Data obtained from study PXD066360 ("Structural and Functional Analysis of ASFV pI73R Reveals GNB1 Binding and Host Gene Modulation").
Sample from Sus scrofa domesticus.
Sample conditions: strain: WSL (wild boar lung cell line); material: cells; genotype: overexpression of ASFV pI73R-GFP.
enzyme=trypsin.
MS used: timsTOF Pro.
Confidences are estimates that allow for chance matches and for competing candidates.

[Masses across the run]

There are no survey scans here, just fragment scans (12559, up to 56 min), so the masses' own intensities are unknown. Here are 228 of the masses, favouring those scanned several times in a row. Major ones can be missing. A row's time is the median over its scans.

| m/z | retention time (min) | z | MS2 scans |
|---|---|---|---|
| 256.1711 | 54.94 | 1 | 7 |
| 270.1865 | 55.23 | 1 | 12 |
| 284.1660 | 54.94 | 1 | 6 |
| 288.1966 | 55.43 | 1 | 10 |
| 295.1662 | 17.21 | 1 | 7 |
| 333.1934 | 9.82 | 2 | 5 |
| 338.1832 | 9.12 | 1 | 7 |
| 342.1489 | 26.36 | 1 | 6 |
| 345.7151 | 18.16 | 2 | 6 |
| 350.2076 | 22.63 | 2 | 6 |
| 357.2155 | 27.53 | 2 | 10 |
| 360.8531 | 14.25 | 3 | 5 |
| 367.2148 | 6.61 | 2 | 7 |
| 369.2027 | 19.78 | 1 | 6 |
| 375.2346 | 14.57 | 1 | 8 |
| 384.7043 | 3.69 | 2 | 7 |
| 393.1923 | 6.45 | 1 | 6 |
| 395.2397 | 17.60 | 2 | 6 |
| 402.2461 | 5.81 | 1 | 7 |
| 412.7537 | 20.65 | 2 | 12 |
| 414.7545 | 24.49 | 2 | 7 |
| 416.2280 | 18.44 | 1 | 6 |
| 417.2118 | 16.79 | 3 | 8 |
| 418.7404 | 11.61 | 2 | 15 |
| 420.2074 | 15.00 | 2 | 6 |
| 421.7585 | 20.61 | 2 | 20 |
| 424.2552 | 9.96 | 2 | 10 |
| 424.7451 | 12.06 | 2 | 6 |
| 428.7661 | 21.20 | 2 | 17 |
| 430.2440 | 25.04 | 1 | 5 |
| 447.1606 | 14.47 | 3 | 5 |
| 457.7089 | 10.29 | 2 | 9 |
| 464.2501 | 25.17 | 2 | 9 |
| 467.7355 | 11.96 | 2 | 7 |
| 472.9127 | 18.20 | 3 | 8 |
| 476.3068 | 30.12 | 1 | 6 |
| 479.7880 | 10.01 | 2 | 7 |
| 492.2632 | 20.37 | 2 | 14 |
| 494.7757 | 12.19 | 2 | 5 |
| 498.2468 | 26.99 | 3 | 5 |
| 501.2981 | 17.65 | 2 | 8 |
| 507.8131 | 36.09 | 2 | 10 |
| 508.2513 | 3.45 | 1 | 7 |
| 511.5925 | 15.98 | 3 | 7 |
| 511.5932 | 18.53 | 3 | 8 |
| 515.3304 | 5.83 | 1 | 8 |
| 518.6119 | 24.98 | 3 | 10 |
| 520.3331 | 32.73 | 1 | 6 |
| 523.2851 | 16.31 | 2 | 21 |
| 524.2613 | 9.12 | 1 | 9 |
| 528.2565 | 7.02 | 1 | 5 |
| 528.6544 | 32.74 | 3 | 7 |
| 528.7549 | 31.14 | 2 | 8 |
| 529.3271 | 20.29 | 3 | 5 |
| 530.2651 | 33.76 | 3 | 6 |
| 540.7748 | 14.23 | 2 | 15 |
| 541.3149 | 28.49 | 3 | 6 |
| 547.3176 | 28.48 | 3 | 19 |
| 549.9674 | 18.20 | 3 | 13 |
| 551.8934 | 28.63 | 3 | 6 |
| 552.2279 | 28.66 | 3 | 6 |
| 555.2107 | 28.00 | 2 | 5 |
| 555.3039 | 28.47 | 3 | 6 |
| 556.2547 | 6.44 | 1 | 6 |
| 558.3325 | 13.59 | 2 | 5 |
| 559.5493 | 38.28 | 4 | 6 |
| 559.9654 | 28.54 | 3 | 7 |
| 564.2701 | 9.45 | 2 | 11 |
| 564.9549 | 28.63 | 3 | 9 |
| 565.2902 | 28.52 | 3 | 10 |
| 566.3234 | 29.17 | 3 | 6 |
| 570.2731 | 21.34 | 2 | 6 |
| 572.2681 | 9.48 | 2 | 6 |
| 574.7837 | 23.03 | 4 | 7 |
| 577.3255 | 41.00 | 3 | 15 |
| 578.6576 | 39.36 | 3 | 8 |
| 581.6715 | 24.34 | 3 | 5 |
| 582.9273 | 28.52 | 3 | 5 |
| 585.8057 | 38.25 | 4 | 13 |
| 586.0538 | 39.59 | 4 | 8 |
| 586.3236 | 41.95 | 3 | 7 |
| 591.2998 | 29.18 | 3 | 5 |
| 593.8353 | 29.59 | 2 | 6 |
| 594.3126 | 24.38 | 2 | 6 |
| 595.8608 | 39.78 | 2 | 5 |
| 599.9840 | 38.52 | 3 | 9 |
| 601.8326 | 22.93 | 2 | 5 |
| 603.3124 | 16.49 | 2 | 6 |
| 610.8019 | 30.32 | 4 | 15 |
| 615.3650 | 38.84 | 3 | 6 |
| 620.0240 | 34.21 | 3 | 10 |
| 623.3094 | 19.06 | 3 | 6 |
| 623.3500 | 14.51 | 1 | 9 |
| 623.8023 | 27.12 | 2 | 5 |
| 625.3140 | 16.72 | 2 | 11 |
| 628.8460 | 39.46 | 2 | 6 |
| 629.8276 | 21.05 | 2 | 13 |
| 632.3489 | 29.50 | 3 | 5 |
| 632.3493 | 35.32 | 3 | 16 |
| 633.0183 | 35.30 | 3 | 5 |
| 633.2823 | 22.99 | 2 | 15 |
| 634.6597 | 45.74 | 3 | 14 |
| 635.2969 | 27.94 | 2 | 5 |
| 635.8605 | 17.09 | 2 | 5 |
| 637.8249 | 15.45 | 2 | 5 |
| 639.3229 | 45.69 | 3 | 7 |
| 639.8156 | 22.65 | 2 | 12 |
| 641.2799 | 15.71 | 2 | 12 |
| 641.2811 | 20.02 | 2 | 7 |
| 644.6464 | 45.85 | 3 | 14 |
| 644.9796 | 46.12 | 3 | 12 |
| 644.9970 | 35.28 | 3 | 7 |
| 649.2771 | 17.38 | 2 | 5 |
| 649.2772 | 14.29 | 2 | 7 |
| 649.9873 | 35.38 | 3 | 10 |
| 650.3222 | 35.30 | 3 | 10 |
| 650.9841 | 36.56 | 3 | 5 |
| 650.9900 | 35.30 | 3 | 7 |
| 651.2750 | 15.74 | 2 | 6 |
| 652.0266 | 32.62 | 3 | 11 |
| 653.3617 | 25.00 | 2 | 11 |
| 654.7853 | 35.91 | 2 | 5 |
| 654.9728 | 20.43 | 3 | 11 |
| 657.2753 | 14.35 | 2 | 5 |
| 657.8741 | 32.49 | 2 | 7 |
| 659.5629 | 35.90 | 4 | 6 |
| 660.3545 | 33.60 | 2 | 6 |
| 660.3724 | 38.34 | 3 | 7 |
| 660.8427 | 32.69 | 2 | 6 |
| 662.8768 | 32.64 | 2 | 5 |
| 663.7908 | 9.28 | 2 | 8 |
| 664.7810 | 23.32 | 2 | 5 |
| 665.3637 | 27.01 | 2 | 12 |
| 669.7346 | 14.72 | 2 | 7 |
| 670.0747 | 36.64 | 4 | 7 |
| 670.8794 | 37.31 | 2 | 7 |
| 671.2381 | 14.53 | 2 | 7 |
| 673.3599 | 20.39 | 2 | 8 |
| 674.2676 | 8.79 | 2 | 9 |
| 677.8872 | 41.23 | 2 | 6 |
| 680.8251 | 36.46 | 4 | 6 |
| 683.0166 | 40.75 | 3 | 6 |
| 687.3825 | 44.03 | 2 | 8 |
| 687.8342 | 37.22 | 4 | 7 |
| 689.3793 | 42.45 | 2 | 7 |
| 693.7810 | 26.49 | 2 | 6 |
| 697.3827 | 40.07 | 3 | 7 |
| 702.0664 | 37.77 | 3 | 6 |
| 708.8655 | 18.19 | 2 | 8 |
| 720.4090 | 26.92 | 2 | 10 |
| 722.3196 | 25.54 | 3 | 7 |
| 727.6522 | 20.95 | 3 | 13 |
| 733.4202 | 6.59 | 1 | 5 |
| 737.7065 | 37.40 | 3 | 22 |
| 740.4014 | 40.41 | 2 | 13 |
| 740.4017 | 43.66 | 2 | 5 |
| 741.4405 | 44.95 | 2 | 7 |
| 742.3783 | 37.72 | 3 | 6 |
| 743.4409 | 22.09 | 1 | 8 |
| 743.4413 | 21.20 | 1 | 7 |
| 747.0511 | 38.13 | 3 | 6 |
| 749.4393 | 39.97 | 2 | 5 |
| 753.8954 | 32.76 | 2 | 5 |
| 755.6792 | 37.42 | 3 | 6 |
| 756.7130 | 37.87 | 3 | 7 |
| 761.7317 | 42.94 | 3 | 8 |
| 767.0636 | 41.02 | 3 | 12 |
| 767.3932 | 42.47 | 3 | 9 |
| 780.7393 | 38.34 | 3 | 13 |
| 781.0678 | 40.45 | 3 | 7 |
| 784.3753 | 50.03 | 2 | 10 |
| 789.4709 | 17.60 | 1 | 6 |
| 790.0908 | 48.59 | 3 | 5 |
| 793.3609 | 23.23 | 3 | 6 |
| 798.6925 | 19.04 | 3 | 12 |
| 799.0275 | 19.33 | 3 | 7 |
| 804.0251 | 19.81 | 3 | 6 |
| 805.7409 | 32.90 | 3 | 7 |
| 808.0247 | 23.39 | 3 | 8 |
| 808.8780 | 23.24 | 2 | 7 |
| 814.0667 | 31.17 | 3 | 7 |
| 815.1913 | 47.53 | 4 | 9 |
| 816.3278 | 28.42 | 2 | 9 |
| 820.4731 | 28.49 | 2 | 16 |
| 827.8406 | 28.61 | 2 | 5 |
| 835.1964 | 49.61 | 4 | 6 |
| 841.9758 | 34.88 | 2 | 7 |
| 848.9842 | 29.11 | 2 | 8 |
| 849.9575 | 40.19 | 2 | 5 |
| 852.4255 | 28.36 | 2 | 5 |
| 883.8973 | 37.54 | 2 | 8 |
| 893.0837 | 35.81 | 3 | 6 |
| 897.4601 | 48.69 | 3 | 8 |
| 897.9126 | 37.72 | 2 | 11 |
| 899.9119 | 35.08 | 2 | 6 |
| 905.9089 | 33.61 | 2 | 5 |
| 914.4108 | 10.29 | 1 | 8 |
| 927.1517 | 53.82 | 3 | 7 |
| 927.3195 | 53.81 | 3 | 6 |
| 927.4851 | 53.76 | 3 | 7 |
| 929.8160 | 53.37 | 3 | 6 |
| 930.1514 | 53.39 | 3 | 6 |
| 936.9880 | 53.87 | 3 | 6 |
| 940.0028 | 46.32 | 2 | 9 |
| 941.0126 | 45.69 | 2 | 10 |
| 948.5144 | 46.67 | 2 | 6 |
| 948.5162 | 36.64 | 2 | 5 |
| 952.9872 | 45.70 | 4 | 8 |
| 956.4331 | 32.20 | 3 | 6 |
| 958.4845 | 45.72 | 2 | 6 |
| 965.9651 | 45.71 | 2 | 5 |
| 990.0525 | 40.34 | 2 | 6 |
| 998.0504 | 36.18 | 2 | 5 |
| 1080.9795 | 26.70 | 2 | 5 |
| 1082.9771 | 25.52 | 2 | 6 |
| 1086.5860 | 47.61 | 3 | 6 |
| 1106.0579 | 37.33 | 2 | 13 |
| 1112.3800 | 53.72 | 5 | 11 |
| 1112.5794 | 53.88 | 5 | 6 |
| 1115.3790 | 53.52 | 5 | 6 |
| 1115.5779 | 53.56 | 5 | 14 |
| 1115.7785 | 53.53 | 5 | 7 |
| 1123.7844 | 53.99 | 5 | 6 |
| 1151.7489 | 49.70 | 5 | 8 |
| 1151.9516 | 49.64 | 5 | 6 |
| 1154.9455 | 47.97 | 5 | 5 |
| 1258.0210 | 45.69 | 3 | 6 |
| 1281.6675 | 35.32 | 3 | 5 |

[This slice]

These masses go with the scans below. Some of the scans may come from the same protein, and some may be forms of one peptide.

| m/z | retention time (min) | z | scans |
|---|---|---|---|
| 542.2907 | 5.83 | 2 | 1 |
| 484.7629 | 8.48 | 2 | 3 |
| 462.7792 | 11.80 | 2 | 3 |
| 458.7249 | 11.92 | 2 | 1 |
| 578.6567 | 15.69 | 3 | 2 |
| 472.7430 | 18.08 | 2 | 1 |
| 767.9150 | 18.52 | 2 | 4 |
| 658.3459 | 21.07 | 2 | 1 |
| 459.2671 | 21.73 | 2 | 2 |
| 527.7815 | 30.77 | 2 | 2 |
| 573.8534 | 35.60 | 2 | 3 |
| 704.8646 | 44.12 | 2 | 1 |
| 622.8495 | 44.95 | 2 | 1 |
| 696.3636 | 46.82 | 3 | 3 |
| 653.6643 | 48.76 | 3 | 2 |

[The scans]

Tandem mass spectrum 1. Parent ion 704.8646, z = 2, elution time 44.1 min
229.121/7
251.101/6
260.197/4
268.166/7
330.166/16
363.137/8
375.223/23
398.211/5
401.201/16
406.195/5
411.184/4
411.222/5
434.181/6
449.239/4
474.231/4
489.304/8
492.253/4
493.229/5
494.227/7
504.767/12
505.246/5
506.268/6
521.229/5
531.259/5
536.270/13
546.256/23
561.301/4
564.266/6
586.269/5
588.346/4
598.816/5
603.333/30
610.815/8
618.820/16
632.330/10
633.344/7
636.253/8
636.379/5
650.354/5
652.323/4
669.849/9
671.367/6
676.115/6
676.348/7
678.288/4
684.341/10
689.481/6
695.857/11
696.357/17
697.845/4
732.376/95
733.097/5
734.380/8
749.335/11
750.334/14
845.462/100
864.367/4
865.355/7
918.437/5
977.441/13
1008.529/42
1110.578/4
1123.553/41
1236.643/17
Candidates:
* ATLDYLEDIDLK [near certain, 99%]
Ions assigned: 845.46 -> y7, 732.38 -> y6, 1008.53 -> y8, 1123.55 -> y9, 603.33 -> y5, 546.26 -> b5-H2O, 375.22 -> y3, 696.36 -> p-NH3^2, 1236.64 -> y10, 401.20 -> b4, 330.17 -> TLD internal, 618.82 -> y10^2, 536.27 -> a5, 504.77 -> y8^2, 695.86 -> p-H2O^2, 268.17 -> b3-H2O, 564.27 -> b5, 493.23 -> TLDY internal, 406.20 -> YLE internal, 260.20 -> y2

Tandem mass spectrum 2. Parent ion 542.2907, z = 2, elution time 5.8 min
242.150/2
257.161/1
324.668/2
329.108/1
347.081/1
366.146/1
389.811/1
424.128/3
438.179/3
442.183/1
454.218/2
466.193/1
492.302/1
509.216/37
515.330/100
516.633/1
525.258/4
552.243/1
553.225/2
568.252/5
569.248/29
Candidates: not identified

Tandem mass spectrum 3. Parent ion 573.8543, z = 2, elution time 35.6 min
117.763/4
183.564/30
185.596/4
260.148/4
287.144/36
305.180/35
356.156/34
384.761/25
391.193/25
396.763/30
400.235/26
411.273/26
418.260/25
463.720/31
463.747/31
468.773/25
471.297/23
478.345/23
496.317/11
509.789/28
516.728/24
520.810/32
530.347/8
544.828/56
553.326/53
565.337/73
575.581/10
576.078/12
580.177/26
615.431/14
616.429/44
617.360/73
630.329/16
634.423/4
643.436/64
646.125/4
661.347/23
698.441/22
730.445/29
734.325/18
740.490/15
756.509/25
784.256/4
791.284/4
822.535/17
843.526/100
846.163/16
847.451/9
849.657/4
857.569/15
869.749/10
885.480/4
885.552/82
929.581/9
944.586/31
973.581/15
Candidates:
* FRLILIESR [near certain, 99%]
Ions assigned: 843.53 -> y7, 885.55 -> b7, 565.34 -> p-NH3^2, 617.36 -> y5, 643.44 -> b5, 730.45 -> y6, 400.24 -> b3-NH3, 756.51 -> b6, 391.19 -> y3, 615.43 -> a5, 530.35 -> b4

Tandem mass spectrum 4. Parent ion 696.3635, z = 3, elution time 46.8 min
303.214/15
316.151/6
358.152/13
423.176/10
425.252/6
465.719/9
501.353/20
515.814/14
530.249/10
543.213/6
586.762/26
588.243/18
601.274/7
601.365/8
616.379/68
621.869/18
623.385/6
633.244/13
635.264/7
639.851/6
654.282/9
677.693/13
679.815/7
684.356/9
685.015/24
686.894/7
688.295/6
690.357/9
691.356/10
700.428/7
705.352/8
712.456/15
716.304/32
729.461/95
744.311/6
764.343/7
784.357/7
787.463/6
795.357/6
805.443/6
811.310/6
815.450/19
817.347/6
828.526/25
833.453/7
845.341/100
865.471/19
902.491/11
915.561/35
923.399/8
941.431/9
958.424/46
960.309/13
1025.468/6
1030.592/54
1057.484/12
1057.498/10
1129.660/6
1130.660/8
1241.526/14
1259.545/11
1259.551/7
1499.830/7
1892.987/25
Candidates:
* GHYTEGAELVDSVLDVVRK [near certain, 99%]
Ions assigned: 845.34 -> b8, 729.46 -> y6, 616.38 -> y5, 1030.59 -> y9, 958.42 -> b9, 915.56 -> y8, 716.30 -> b7, 586.76 -> b11^2, 828.53 -> y7, 1892.99 -> y17, 501.35 -> y4, 865.47 -> y16^2, 621.87 -> y11^2, 588.24 -> b5, 303.21 -> y2, 1241.53 -> b12-H2O, 358.15 -> b3, 423.18 -> b8^2, 1057.50 -> b10, 690.36 -> p-H2O^3, 1130.66 -> y10 M+1, 1259.55 -> b12, 679.82 -> b13^2, 1499.83 -> y14, 1129.66 -> y10, 817.35 -> a8

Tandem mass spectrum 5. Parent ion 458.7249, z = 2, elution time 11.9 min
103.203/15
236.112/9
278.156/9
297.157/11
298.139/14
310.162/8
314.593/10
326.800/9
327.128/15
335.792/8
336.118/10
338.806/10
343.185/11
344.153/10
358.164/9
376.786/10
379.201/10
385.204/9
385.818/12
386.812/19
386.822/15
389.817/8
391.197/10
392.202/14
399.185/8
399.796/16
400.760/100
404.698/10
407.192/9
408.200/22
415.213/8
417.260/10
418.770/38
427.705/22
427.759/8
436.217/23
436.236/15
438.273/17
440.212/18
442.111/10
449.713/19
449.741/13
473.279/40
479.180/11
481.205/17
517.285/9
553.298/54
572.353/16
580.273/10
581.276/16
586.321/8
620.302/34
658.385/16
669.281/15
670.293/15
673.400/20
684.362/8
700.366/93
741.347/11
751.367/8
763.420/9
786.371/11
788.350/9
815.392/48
Candidates:
* TDFDKYK [very likely, 85%]
* something else [long shot, 15%]
Ions assigned: 700.37 -> y5, 553.30 -> y4, 815.39 -> y6, 408.20 -> y6^2, 438.27 -> y3, 479.18 -> b4, 391.20 -> FDK internal, 407.19 -> DKY internal

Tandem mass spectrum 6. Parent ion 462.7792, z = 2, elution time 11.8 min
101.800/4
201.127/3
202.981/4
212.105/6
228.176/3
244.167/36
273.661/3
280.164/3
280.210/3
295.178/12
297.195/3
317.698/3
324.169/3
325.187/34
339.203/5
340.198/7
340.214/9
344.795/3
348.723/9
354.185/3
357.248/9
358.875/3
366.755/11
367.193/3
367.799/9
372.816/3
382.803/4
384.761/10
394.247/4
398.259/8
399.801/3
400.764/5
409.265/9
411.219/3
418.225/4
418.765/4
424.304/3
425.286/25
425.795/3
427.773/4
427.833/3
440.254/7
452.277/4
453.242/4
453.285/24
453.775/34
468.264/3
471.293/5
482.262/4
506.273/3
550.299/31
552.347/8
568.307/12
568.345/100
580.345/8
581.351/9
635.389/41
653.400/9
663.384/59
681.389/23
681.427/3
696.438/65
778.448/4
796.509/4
Candidates:
* EVKPNIPK [near certain, 99%]
Ions assigned: 568.35 -> y5, 696.44 -> y6, 663.38 -> b6-H2O, 244.17 -> y2, 453.78 -> p-H2O^2, 325.19 -> PNI internal, 550.30 -> b5-H2O, 681.39 -> b6, 568.31 -> b5, 653.40 -> a6, 340.21 -> y6-NH3^2, 348.72 -> y6^2, 357.25 -> y3, 398.26 -> y7^2, 340.20 -> KPN internal, 212.11 -> PN internal, 471.29 -> y4, 339.20 -> b3-H2O, 778.45 -> b7

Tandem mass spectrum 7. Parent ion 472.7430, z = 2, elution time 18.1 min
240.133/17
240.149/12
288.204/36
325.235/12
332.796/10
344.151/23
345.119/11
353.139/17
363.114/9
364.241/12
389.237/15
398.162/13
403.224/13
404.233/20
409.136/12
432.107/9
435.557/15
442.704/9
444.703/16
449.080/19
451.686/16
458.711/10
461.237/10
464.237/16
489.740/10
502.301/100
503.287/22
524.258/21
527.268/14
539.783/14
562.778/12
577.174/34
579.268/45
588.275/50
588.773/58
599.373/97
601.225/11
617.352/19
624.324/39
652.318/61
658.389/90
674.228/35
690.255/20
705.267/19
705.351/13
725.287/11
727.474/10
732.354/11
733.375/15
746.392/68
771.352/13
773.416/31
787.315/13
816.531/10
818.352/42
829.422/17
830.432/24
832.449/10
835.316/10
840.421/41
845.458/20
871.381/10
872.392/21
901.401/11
Candidates:
* NGDGVVDIR [near certain, 99%]
Ions assigned: 502.30 -> y4, 658.39 -> y6, 288.20 -> y2, 773.42 -> y7, 830.43 -> y8, 464.24 -> p-NH3^2, 403.22 -> y3

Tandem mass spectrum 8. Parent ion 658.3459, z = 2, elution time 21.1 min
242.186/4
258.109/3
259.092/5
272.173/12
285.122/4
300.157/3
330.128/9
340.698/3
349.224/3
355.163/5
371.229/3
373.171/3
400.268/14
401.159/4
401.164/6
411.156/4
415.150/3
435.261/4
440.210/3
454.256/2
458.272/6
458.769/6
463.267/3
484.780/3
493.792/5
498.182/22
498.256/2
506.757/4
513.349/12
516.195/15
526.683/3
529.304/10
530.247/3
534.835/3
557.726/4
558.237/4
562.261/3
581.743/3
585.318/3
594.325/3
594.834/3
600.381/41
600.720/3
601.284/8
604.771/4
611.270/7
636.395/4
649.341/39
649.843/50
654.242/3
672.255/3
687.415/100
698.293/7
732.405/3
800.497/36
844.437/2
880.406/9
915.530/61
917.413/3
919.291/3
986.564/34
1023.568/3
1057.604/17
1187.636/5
Candidates:
* EEAADLSSLKPR [near certain, 99%]
Ions assigned: 687.42 -> y6, 915.53 -> y8, 649.84 -> p-NH3^2, 600.38 -> y5, 649.34 -> p-H2O^2, 800.50 -> y7, 986.56 -> y9, 498.18 -> b5-H2O, 1057.60 -> y10, 516.20 -> b5, 400.27 -> y3, 513.35 -> y4, 272.17 -> y2, 529.30 -> y10^2, 330.13 -> b3, 611.27 -> b6-H2O, 698.29 -> b7-H2O, 458.77 -> y8^2 M+1, 458.27 -> y8^2, 401.16 -> b4, 259.09 -> b2, 493.79 -> y9^2, 242.19 -> LK internal, 258.11 -> AAD internal, 373.17 -> a4, 585.32 -> y11-NH3^2, 300.16 -> ADL internal, 484.78 -> y9-H2O^2

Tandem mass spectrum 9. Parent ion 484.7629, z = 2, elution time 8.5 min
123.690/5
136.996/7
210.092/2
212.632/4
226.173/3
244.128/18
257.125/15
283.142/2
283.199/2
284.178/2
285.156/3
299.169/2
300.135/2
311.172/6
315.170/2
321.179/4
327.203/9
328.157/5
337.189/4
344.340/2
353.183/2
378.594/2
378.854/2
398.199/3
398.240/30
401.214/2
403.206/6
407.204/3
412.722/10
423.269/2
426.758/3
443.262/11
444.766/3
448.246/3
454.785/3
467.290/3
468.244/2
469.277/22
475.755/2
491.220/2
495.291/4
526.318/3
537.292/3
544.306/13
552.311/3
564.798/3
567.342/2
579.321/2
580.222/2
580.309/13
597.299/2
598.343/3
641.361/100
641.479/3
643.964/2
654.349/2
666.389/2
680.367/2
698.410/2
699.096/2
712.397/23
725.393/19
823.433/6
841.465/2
Candidates:
* GAQAPTKAPQ [near certain, 99%]
Ions assigned: 641.36 -> y6, 398.24 -> APTK internal, 712.40 -> y7, 725.39 -> b8, 244.13 -> y2, 257.13 -> b3, 544.31 -> y5, 443.26 -> y4, 327.20 -> PTK internal, 403.21 -> b9-NH3^2, 823.43 -> y8-NH3, 328.16 -> b4, 495.29 -> PTKAP internal, 321.18 -> y6^2, 407.20 -> b5-H2O, 475.76 -> p-H2O^2, 315.17 -> y3, 654.35 -> b7

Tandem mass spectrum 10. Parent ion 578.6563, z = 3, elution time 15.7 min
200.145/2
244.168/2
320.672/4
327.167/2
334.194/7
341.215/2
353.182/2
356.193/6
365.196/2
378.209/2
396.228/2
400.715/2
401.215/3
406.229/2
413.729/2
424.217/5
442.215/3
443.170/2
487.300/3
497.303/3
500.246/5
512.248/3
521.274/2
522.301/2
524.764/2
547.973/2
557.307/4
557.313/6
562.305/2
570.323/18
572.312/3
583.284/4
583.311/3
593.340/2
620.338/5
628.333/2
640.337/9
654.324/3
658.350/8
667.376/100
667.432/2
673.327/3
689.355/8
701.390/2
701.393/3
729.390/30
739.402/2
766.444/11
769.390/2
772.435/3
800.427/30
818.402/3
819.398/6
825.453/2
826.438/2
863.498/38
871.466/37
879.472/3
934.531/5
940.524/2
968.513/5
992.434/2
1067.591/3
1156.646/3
Candidates:
* AKATAGGTAAAPVPPASAPK [very likely, 90%]
Ions assigned: 667.38 -> y7, 863.50 -> y9, 871.47 -> b11, 800.43 -> b10, 729.39 -> b9, 570.32 -> y6, 766.44 -> y8, 640.34 -> b8-H2O, 658.35 -> b8, 334.19 -> y7^2, 356.19 -> b9-H2O^2, 968.51 -> b12, 934.53 -> y10, 424.22 -> PPASA internal, 557.31 -> b7, 320.67 -> b8-H2O^2, 701.39 -> a9, 772.44 -> a10, 1067.59 -> b13, 521.27 -> PPASAP internal, 353.18 -> PPAS internal, 244.17 -> y2, 400.72 -> b10^2, 327.17 -> PASA internal, 940.52 -> a12, 701.39 -> b17-H2O^2, 365.20 -> b9^2

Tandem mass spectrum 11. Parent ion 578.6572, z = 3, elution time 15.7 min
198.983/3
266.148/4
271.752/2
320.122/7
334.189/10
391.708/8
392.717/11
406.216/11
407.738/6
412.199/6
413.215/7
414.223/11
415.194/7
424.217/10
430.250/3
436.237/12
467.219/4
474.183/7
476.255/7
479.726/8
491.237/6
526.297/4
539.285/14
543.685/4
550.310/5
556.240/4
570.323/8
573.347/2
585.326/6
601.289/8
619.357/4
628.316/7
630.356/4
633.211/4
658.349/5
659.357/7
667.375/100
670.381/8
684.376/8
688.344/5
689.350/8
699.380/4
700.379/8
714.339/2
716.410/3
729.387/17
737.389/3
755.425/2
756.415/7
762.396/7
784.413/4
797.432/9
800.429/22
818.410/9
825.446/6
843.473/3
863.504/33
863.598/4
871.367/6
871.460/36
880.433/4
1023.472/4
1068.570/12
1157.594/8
The same precursor as scan 10 and at about the same time. Recurring here: scan 10's b8, b9, b10, b11, y6, y7, y7^2 and y9.
Candidates:
* AKATAGGTAAAPVPPASAPK [very likely, 90%]
Ions assigned: 667.38 -> y7, 871.46 -> b11, 863.50 -> y9, 800.43 -> b10, 729.39 -> b9, 436.24 -> b11^2, 334.19 -> y7^2, 424.22 -> PPASA internal, 570.32 -> y6, 391.71 -> b10-H2O^2, 658.35 -> b8, 266.15 -> PPA internal, 630.36 -> a8, 737.39 -> b18-NH3^2

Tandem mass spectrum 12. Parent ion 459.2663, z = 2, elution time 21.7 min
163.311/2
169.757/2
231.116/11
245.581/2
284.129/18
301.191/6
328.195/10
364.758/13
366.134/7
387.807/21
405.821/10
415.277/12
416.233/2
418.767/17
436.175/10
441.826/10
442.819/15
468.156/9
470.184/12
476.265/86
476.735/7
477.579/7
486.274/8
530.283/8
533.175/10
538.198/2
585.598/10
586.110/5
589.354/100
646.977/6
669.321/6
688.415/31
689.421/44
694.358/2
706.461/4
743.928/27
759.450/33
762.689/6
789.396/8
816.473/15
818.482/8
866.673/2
Candidates:
* TGAVIMAVR [near certain, 99%]
Ions assigned: 589.35 -> y5, 476.27 -> y4, 759.45 -> y7, 688.42 -> y6, 816.47 -> y8, 328.20 -> y3-NH3

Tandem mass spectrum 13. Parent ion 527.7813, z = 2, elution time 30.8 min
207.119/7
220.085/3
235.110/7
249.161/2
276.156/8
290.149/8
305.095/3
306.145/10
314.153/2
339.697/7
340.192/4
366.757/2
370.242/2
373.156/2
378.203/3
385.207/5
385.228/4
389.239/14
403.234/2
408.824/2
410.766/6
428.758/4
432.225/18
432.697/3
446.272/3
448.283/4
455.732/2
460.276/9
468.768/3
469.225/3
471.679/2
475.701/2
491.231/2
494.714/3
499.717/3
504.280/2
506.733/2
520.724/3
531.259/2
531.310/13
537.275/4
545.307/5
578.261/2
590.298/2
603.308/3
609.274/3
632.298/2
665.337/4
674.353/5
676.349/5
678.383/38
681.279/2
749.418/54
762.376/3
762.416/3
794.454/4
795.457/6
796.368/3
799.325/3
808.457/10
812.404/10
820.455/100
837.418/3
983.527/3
Candidates:
* AYAAFAALEK [near certain, 99%]
Ions assigned: 820.46 -> y8, 749.42 -> y7, 678.38 -> y6, 389.24 -> y3, 531.31 -> y5, 306.15 -> b3, 460.28 -> y4, 276.16 -> y2, 290.15 -> AAF internal, 235.11 -> b2, 339.70 -> y6^2, 385.21 -> AALE internal, 983.53 -> y9, 403.23 -> FAAL internal

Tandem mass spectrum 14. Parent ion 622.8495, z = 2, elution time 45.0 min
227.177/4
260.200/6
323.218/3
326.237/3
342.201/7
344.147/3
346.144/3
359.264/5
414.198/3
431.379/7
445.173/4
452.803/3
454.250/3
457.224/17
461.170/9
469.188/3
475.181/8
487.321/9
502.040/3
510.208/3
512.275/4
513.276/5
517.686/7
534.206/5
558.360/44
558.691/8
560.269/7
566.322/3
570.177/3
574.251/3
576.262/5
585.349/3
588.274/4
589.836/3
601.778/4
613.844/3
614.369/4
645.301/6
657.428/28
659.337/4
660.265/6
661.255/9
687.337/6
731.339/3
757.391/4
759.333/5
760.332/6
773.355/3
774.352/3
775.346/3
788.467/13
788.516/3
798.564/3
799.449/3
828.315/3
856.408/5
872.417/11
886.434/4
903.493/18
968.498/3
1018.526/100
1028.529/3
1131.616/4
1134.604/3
Candidates:
* LIDDMVAQVLK [near certain, 99%]
Ions assigned: 1018.53 -> y9, 558.36 -> y5, 657.43 -> y6, 903.49 -> y8, 457.22 -> b4, 788.47 -> y7, 461.17 -> DDMV internal, 487.32 -> y4, 475.18 -> IDDM internal, 342.20 -> b3, 260.20 -> y2, 687.34 -> b6, 359.26 -> y3, 886.43 -> b8, 1131.62 -> y10, 227.18 -> b2, 588.27 -> b5, 659.34 -> a6, 344.15 -> IDD internal, 346.14 -> DMV internal, 613.84 -> p-H2O^2

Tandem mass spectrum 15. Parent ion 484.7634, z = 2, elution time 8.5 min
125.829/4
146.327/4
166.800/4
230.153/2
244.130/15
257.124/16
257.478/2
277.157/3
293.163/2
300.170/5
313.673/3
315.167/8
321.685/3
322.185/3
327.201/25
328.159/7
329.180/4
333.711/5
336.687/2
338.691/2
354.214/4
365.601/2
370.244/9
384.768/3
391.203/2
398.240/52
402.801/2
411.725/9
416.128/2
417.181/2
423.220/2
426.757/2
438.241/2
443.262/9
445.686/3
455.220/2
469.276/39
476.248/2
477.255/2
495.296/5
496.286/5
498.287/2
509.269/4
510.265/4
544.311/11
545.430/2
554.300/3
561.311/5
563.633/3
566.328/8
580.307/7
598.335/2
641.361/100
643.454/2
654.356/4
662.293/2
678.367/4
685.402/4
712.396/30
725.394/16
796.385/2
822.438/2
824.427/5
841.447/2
The same precursor as scan 9 and at about the same time. Recurring here: scan 9's b7, b8, y2, y3, y4, y5, y6 and y7.
Candidates:
* GAQAPTKAPQ [near certain, 99%]
Ions assigned: 641.36 -> y6, 398.24 -> APTK internal, 712.40 -> y7, 327.20 -> PTK internal, 257.12 -> b3, 725.39 -> b8, 244.13 -> y2, 544.31 -> y5, 443.26 -> y4, 411.73 -> b9^2, 315.17 -> y3, 328.16 -> b4, 654.36 -> b7, 822.44 -> b9, 476.25 -> p-NH3^2

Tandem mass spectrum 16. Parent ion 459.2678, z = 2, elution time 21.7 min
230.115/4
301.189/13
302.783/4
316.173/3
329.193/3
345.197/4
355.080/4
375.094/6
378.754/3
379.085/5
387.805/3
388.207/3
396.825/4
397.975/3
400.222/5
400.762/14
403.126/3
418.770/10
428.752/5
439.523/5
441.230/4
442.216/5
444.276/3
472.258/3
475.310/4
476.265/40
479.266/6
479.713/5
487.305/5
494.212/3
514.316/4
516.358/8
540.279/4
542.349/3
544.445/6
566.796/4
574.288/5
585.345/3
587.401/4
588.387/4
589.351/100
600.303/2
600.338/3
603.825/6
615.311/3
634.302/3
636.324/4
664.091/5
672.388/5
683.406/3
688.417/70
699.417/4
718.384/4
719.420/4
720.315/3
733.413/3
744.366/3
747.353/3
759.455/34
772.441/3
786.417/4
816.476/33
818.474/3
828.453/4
Same precursor as scan 12 and at about the same time. Shared peaks include that scan's y4, y5, y6, y7 and y8.
Candidates:
* TGAVIMAVR [near certain, 99%]
Ions assigned: 589.35 -> y5, 688.42 -> y6, 476.27 -> y4, 759.46 -> y7, 816.48 -> y8, 230.12 -> b3

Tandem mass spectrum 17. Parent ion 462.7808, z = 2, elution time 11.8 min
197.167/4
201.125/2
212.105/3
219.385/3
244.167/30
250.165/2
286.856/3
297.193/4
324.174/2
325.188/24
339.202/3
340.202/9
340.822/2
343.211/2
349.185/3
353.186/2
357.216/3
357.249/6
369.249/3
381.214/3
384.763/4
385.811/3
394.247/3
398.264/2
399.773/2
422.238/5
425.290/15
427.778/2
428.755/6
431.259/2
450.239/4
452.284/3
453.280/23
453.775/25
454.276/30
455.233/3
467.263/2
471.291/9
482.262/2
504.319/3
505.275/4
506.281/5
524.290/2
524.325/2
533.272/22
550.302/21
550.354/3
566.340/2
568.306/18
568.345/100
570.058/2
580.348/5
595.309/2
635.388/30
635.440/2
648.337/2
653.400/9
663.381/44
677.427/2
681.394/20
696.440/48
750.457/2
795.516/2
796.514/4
Same precursor as scan 6 and at about the same time. The peaks in common include scan 6's b5, b6, y2, y3, y4, y5, y6 and y7^2.
Candidates:
* EVKPNIPK [near certain, 99%]
Ions assigned: 568.35 -> y5, 696.44 -> y6, 663.38 -> b6-H2O, 244.17 -> y2, 453.78 -> p-H2O^2, 325.19 -> PNI internal, 453.28 -> y4-H2O, 550.30 -> b5-H2O, 681.39 -> b6, 568.31 -> b5, 471.29 -> y4, 653.40 -> a6, 357.25 -> y3, 422.24 -> PNIP internal, 381.21 -> b7-NH3^2, 339.20 -> b3-H2O, 357.22 -> b3, 212.11 -> PN internal, 398.26 -> y7^2, 795.52 -> y7, 201.13 -> a2

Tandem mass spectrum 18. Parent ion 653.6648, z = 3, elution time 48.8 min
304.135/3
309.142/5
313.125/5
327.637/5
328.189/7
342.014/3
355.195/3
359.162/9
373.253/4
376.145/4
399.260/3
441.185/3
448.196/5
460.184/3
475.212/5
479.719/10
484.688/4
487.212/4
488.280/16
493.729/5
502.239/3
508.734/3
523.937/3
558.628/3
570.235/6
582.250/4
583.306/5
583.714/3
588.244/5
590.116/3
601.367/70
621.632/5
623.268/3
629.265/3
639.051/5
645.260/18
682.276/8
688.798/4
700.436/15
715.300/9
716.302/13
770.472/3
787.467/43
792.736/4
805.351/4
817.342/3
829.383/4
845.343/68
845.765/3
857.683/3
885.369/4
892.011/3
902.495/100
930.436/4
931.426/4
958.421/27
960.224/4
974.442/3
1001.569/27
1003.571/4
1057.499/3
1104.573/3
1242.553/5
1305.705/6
Compared with scan 4, this peptide measures about 128.10 Da lighter. The peaks in common include that scan's b5, b7, b8, b9 and b10. Moved by the same mass: that scan's y4 to 373.25 (y3 here), y5 to 488.28 (y4 here), y6 to 601.37 (y5 here), y7 to 700.44 (y6 here), y8 to 787.47 (y7 here).
Candidates:
* GHYTEGAELVDSVLDVVR [near certain, 99%]
Ions assigned: 902.50 -> y8, 601.37 -> y5, 845.34 -> b8, 787.47 -> y7, 1001.57 -> y9, 958.42 -> b9, 645.26 -> b6, 488.28 -> y4, 700.44 -> y6, 716.30 -> b7, 479.72 -> b9^2, 328.19 -> LVD internal, 570.24 -> b5-H2O, 588.24 -> b5, 373.25 -> y3, 930.44 -> a9, 441.19 -> b4-H2O, 1057.50 -> b10, 817.34 -> a8

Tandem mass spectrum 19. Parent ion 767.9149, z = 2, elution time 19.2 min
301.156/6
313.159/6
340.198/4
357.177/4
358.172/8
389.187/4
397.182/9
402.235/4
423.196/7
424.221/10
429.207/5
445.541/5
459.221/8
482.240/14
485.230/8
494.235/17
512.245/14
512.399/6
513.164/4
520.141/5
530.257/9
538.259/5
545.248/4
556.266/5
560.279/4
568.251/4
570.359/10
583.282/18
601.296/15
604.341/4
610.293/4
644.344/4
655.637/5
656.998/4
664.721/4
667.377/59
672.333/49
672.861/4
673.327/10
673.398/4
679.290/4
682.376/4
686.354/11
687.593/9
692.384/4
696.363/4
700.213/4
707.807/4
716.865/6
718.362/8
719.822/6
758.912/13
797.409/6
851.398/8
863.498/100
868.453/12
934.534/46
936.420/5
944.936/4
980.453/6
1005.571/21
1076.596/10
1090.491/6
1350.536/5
Relative to scan 10, this peptide measures about 199.13 Da lighter. The peaks in common include that scan's y7, y9 and y10. Shifted by that mass: that scan's b7 to 358.17 (b5 here), b8 to 459.22 (b6 here), b9 to 530.26 (b7 here), b10 to 601.30 (b8 here), b11 to 672.33 (b9 here).
Candidates:
* ATAGGTAAAPVPPASAPK [very likely, 90%]
Ions assigned: 863.50 -> y9, 667.38 -> y7, 672.33 -> b9, 934.53 -> y10, 1005.57 -> y11, 583.28 -> b8-H2O, 601.30 -> b8, 512.25 -> b7-H2O, 758.91 -> p-H2O^2, 868.45 -> b11, 424.22 -> PPASA internal, 530.26 -> b7, 459.22 -> b6, 358.17 -> b5, 672.86 -> y16-H2O^2, 402.24 -> y4

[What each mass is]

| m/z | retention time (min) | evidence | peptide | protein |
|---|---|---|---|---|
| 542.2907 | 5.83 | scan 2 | no label | - |
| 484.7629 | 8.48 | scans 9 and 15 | GAQAPTKAPQ | RPL29 |
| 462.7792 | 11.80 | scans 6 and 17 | EVKPNIPK | RPL29 |
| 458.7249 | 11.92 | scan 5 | TDFDKYK | IDH2 |
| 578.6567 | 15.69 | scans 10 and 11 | AKATAGGTAAAPVPPASAPK | RPL29 |
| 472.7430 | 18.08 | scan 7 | NGDGVVDIR | SLC25A24 |
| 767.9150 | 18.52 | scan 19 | ATAGGTAAAPVPPASAPK | RPL29 |
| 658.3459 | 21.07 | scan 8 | EEAADLSSLKPR | PRXL2A |
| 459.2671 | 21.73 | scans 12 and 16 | TGAVIMAVR | PRXL2A |
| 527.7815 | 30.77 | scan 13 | AYAAFAALEK | ILF3 |
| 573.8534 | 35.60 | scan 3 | FRLILIESR | Small ribosomal subunit protein uS15 (A0A8D0HX53) |
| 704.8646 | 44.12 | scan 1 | ATLDYLEDIDLK | PRXL2A |
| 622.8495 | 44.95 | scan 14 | LIDDMVAQVLK | IDH2 |
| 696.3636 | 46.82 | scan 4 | GHYTEGAELVDSVLDVVRK | TUBB (or a close relative) |
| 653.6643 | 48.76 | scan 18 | GHYTEGAELVDSVLDVVR | TUBB (or a close relative) |

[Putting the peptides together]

- Scans 1, 8, 12 and 16: 3 peptides of Peroxiredoxin-like 2A (PRXL2A, A0A4X1SGY1). These scans cover residues 46-57, 75-83 and 92-103 of its 231 residues.
- Scans 4 and 18: 2 peptides of Tubulin beta chain (TUBB, Q767L7). These scans cover residues 104-122 of its 444 residues. Each could also come from a close relative.
- Scans 5 and 14: 2 peptides of Isocitrate dehydrogenase [NADP], mitochondrial (IDH2, P33198). These scans cover residues 245-251 and 258-268 of its 421 residues.
- Scans 6, 9, 10, 11, 15, 17 and 19: 4 peptides of Large ribosomal subunit protein eL29 (RPL29, Q95281). These scans cover residues 80-87 and 131-160 of its 160 residues.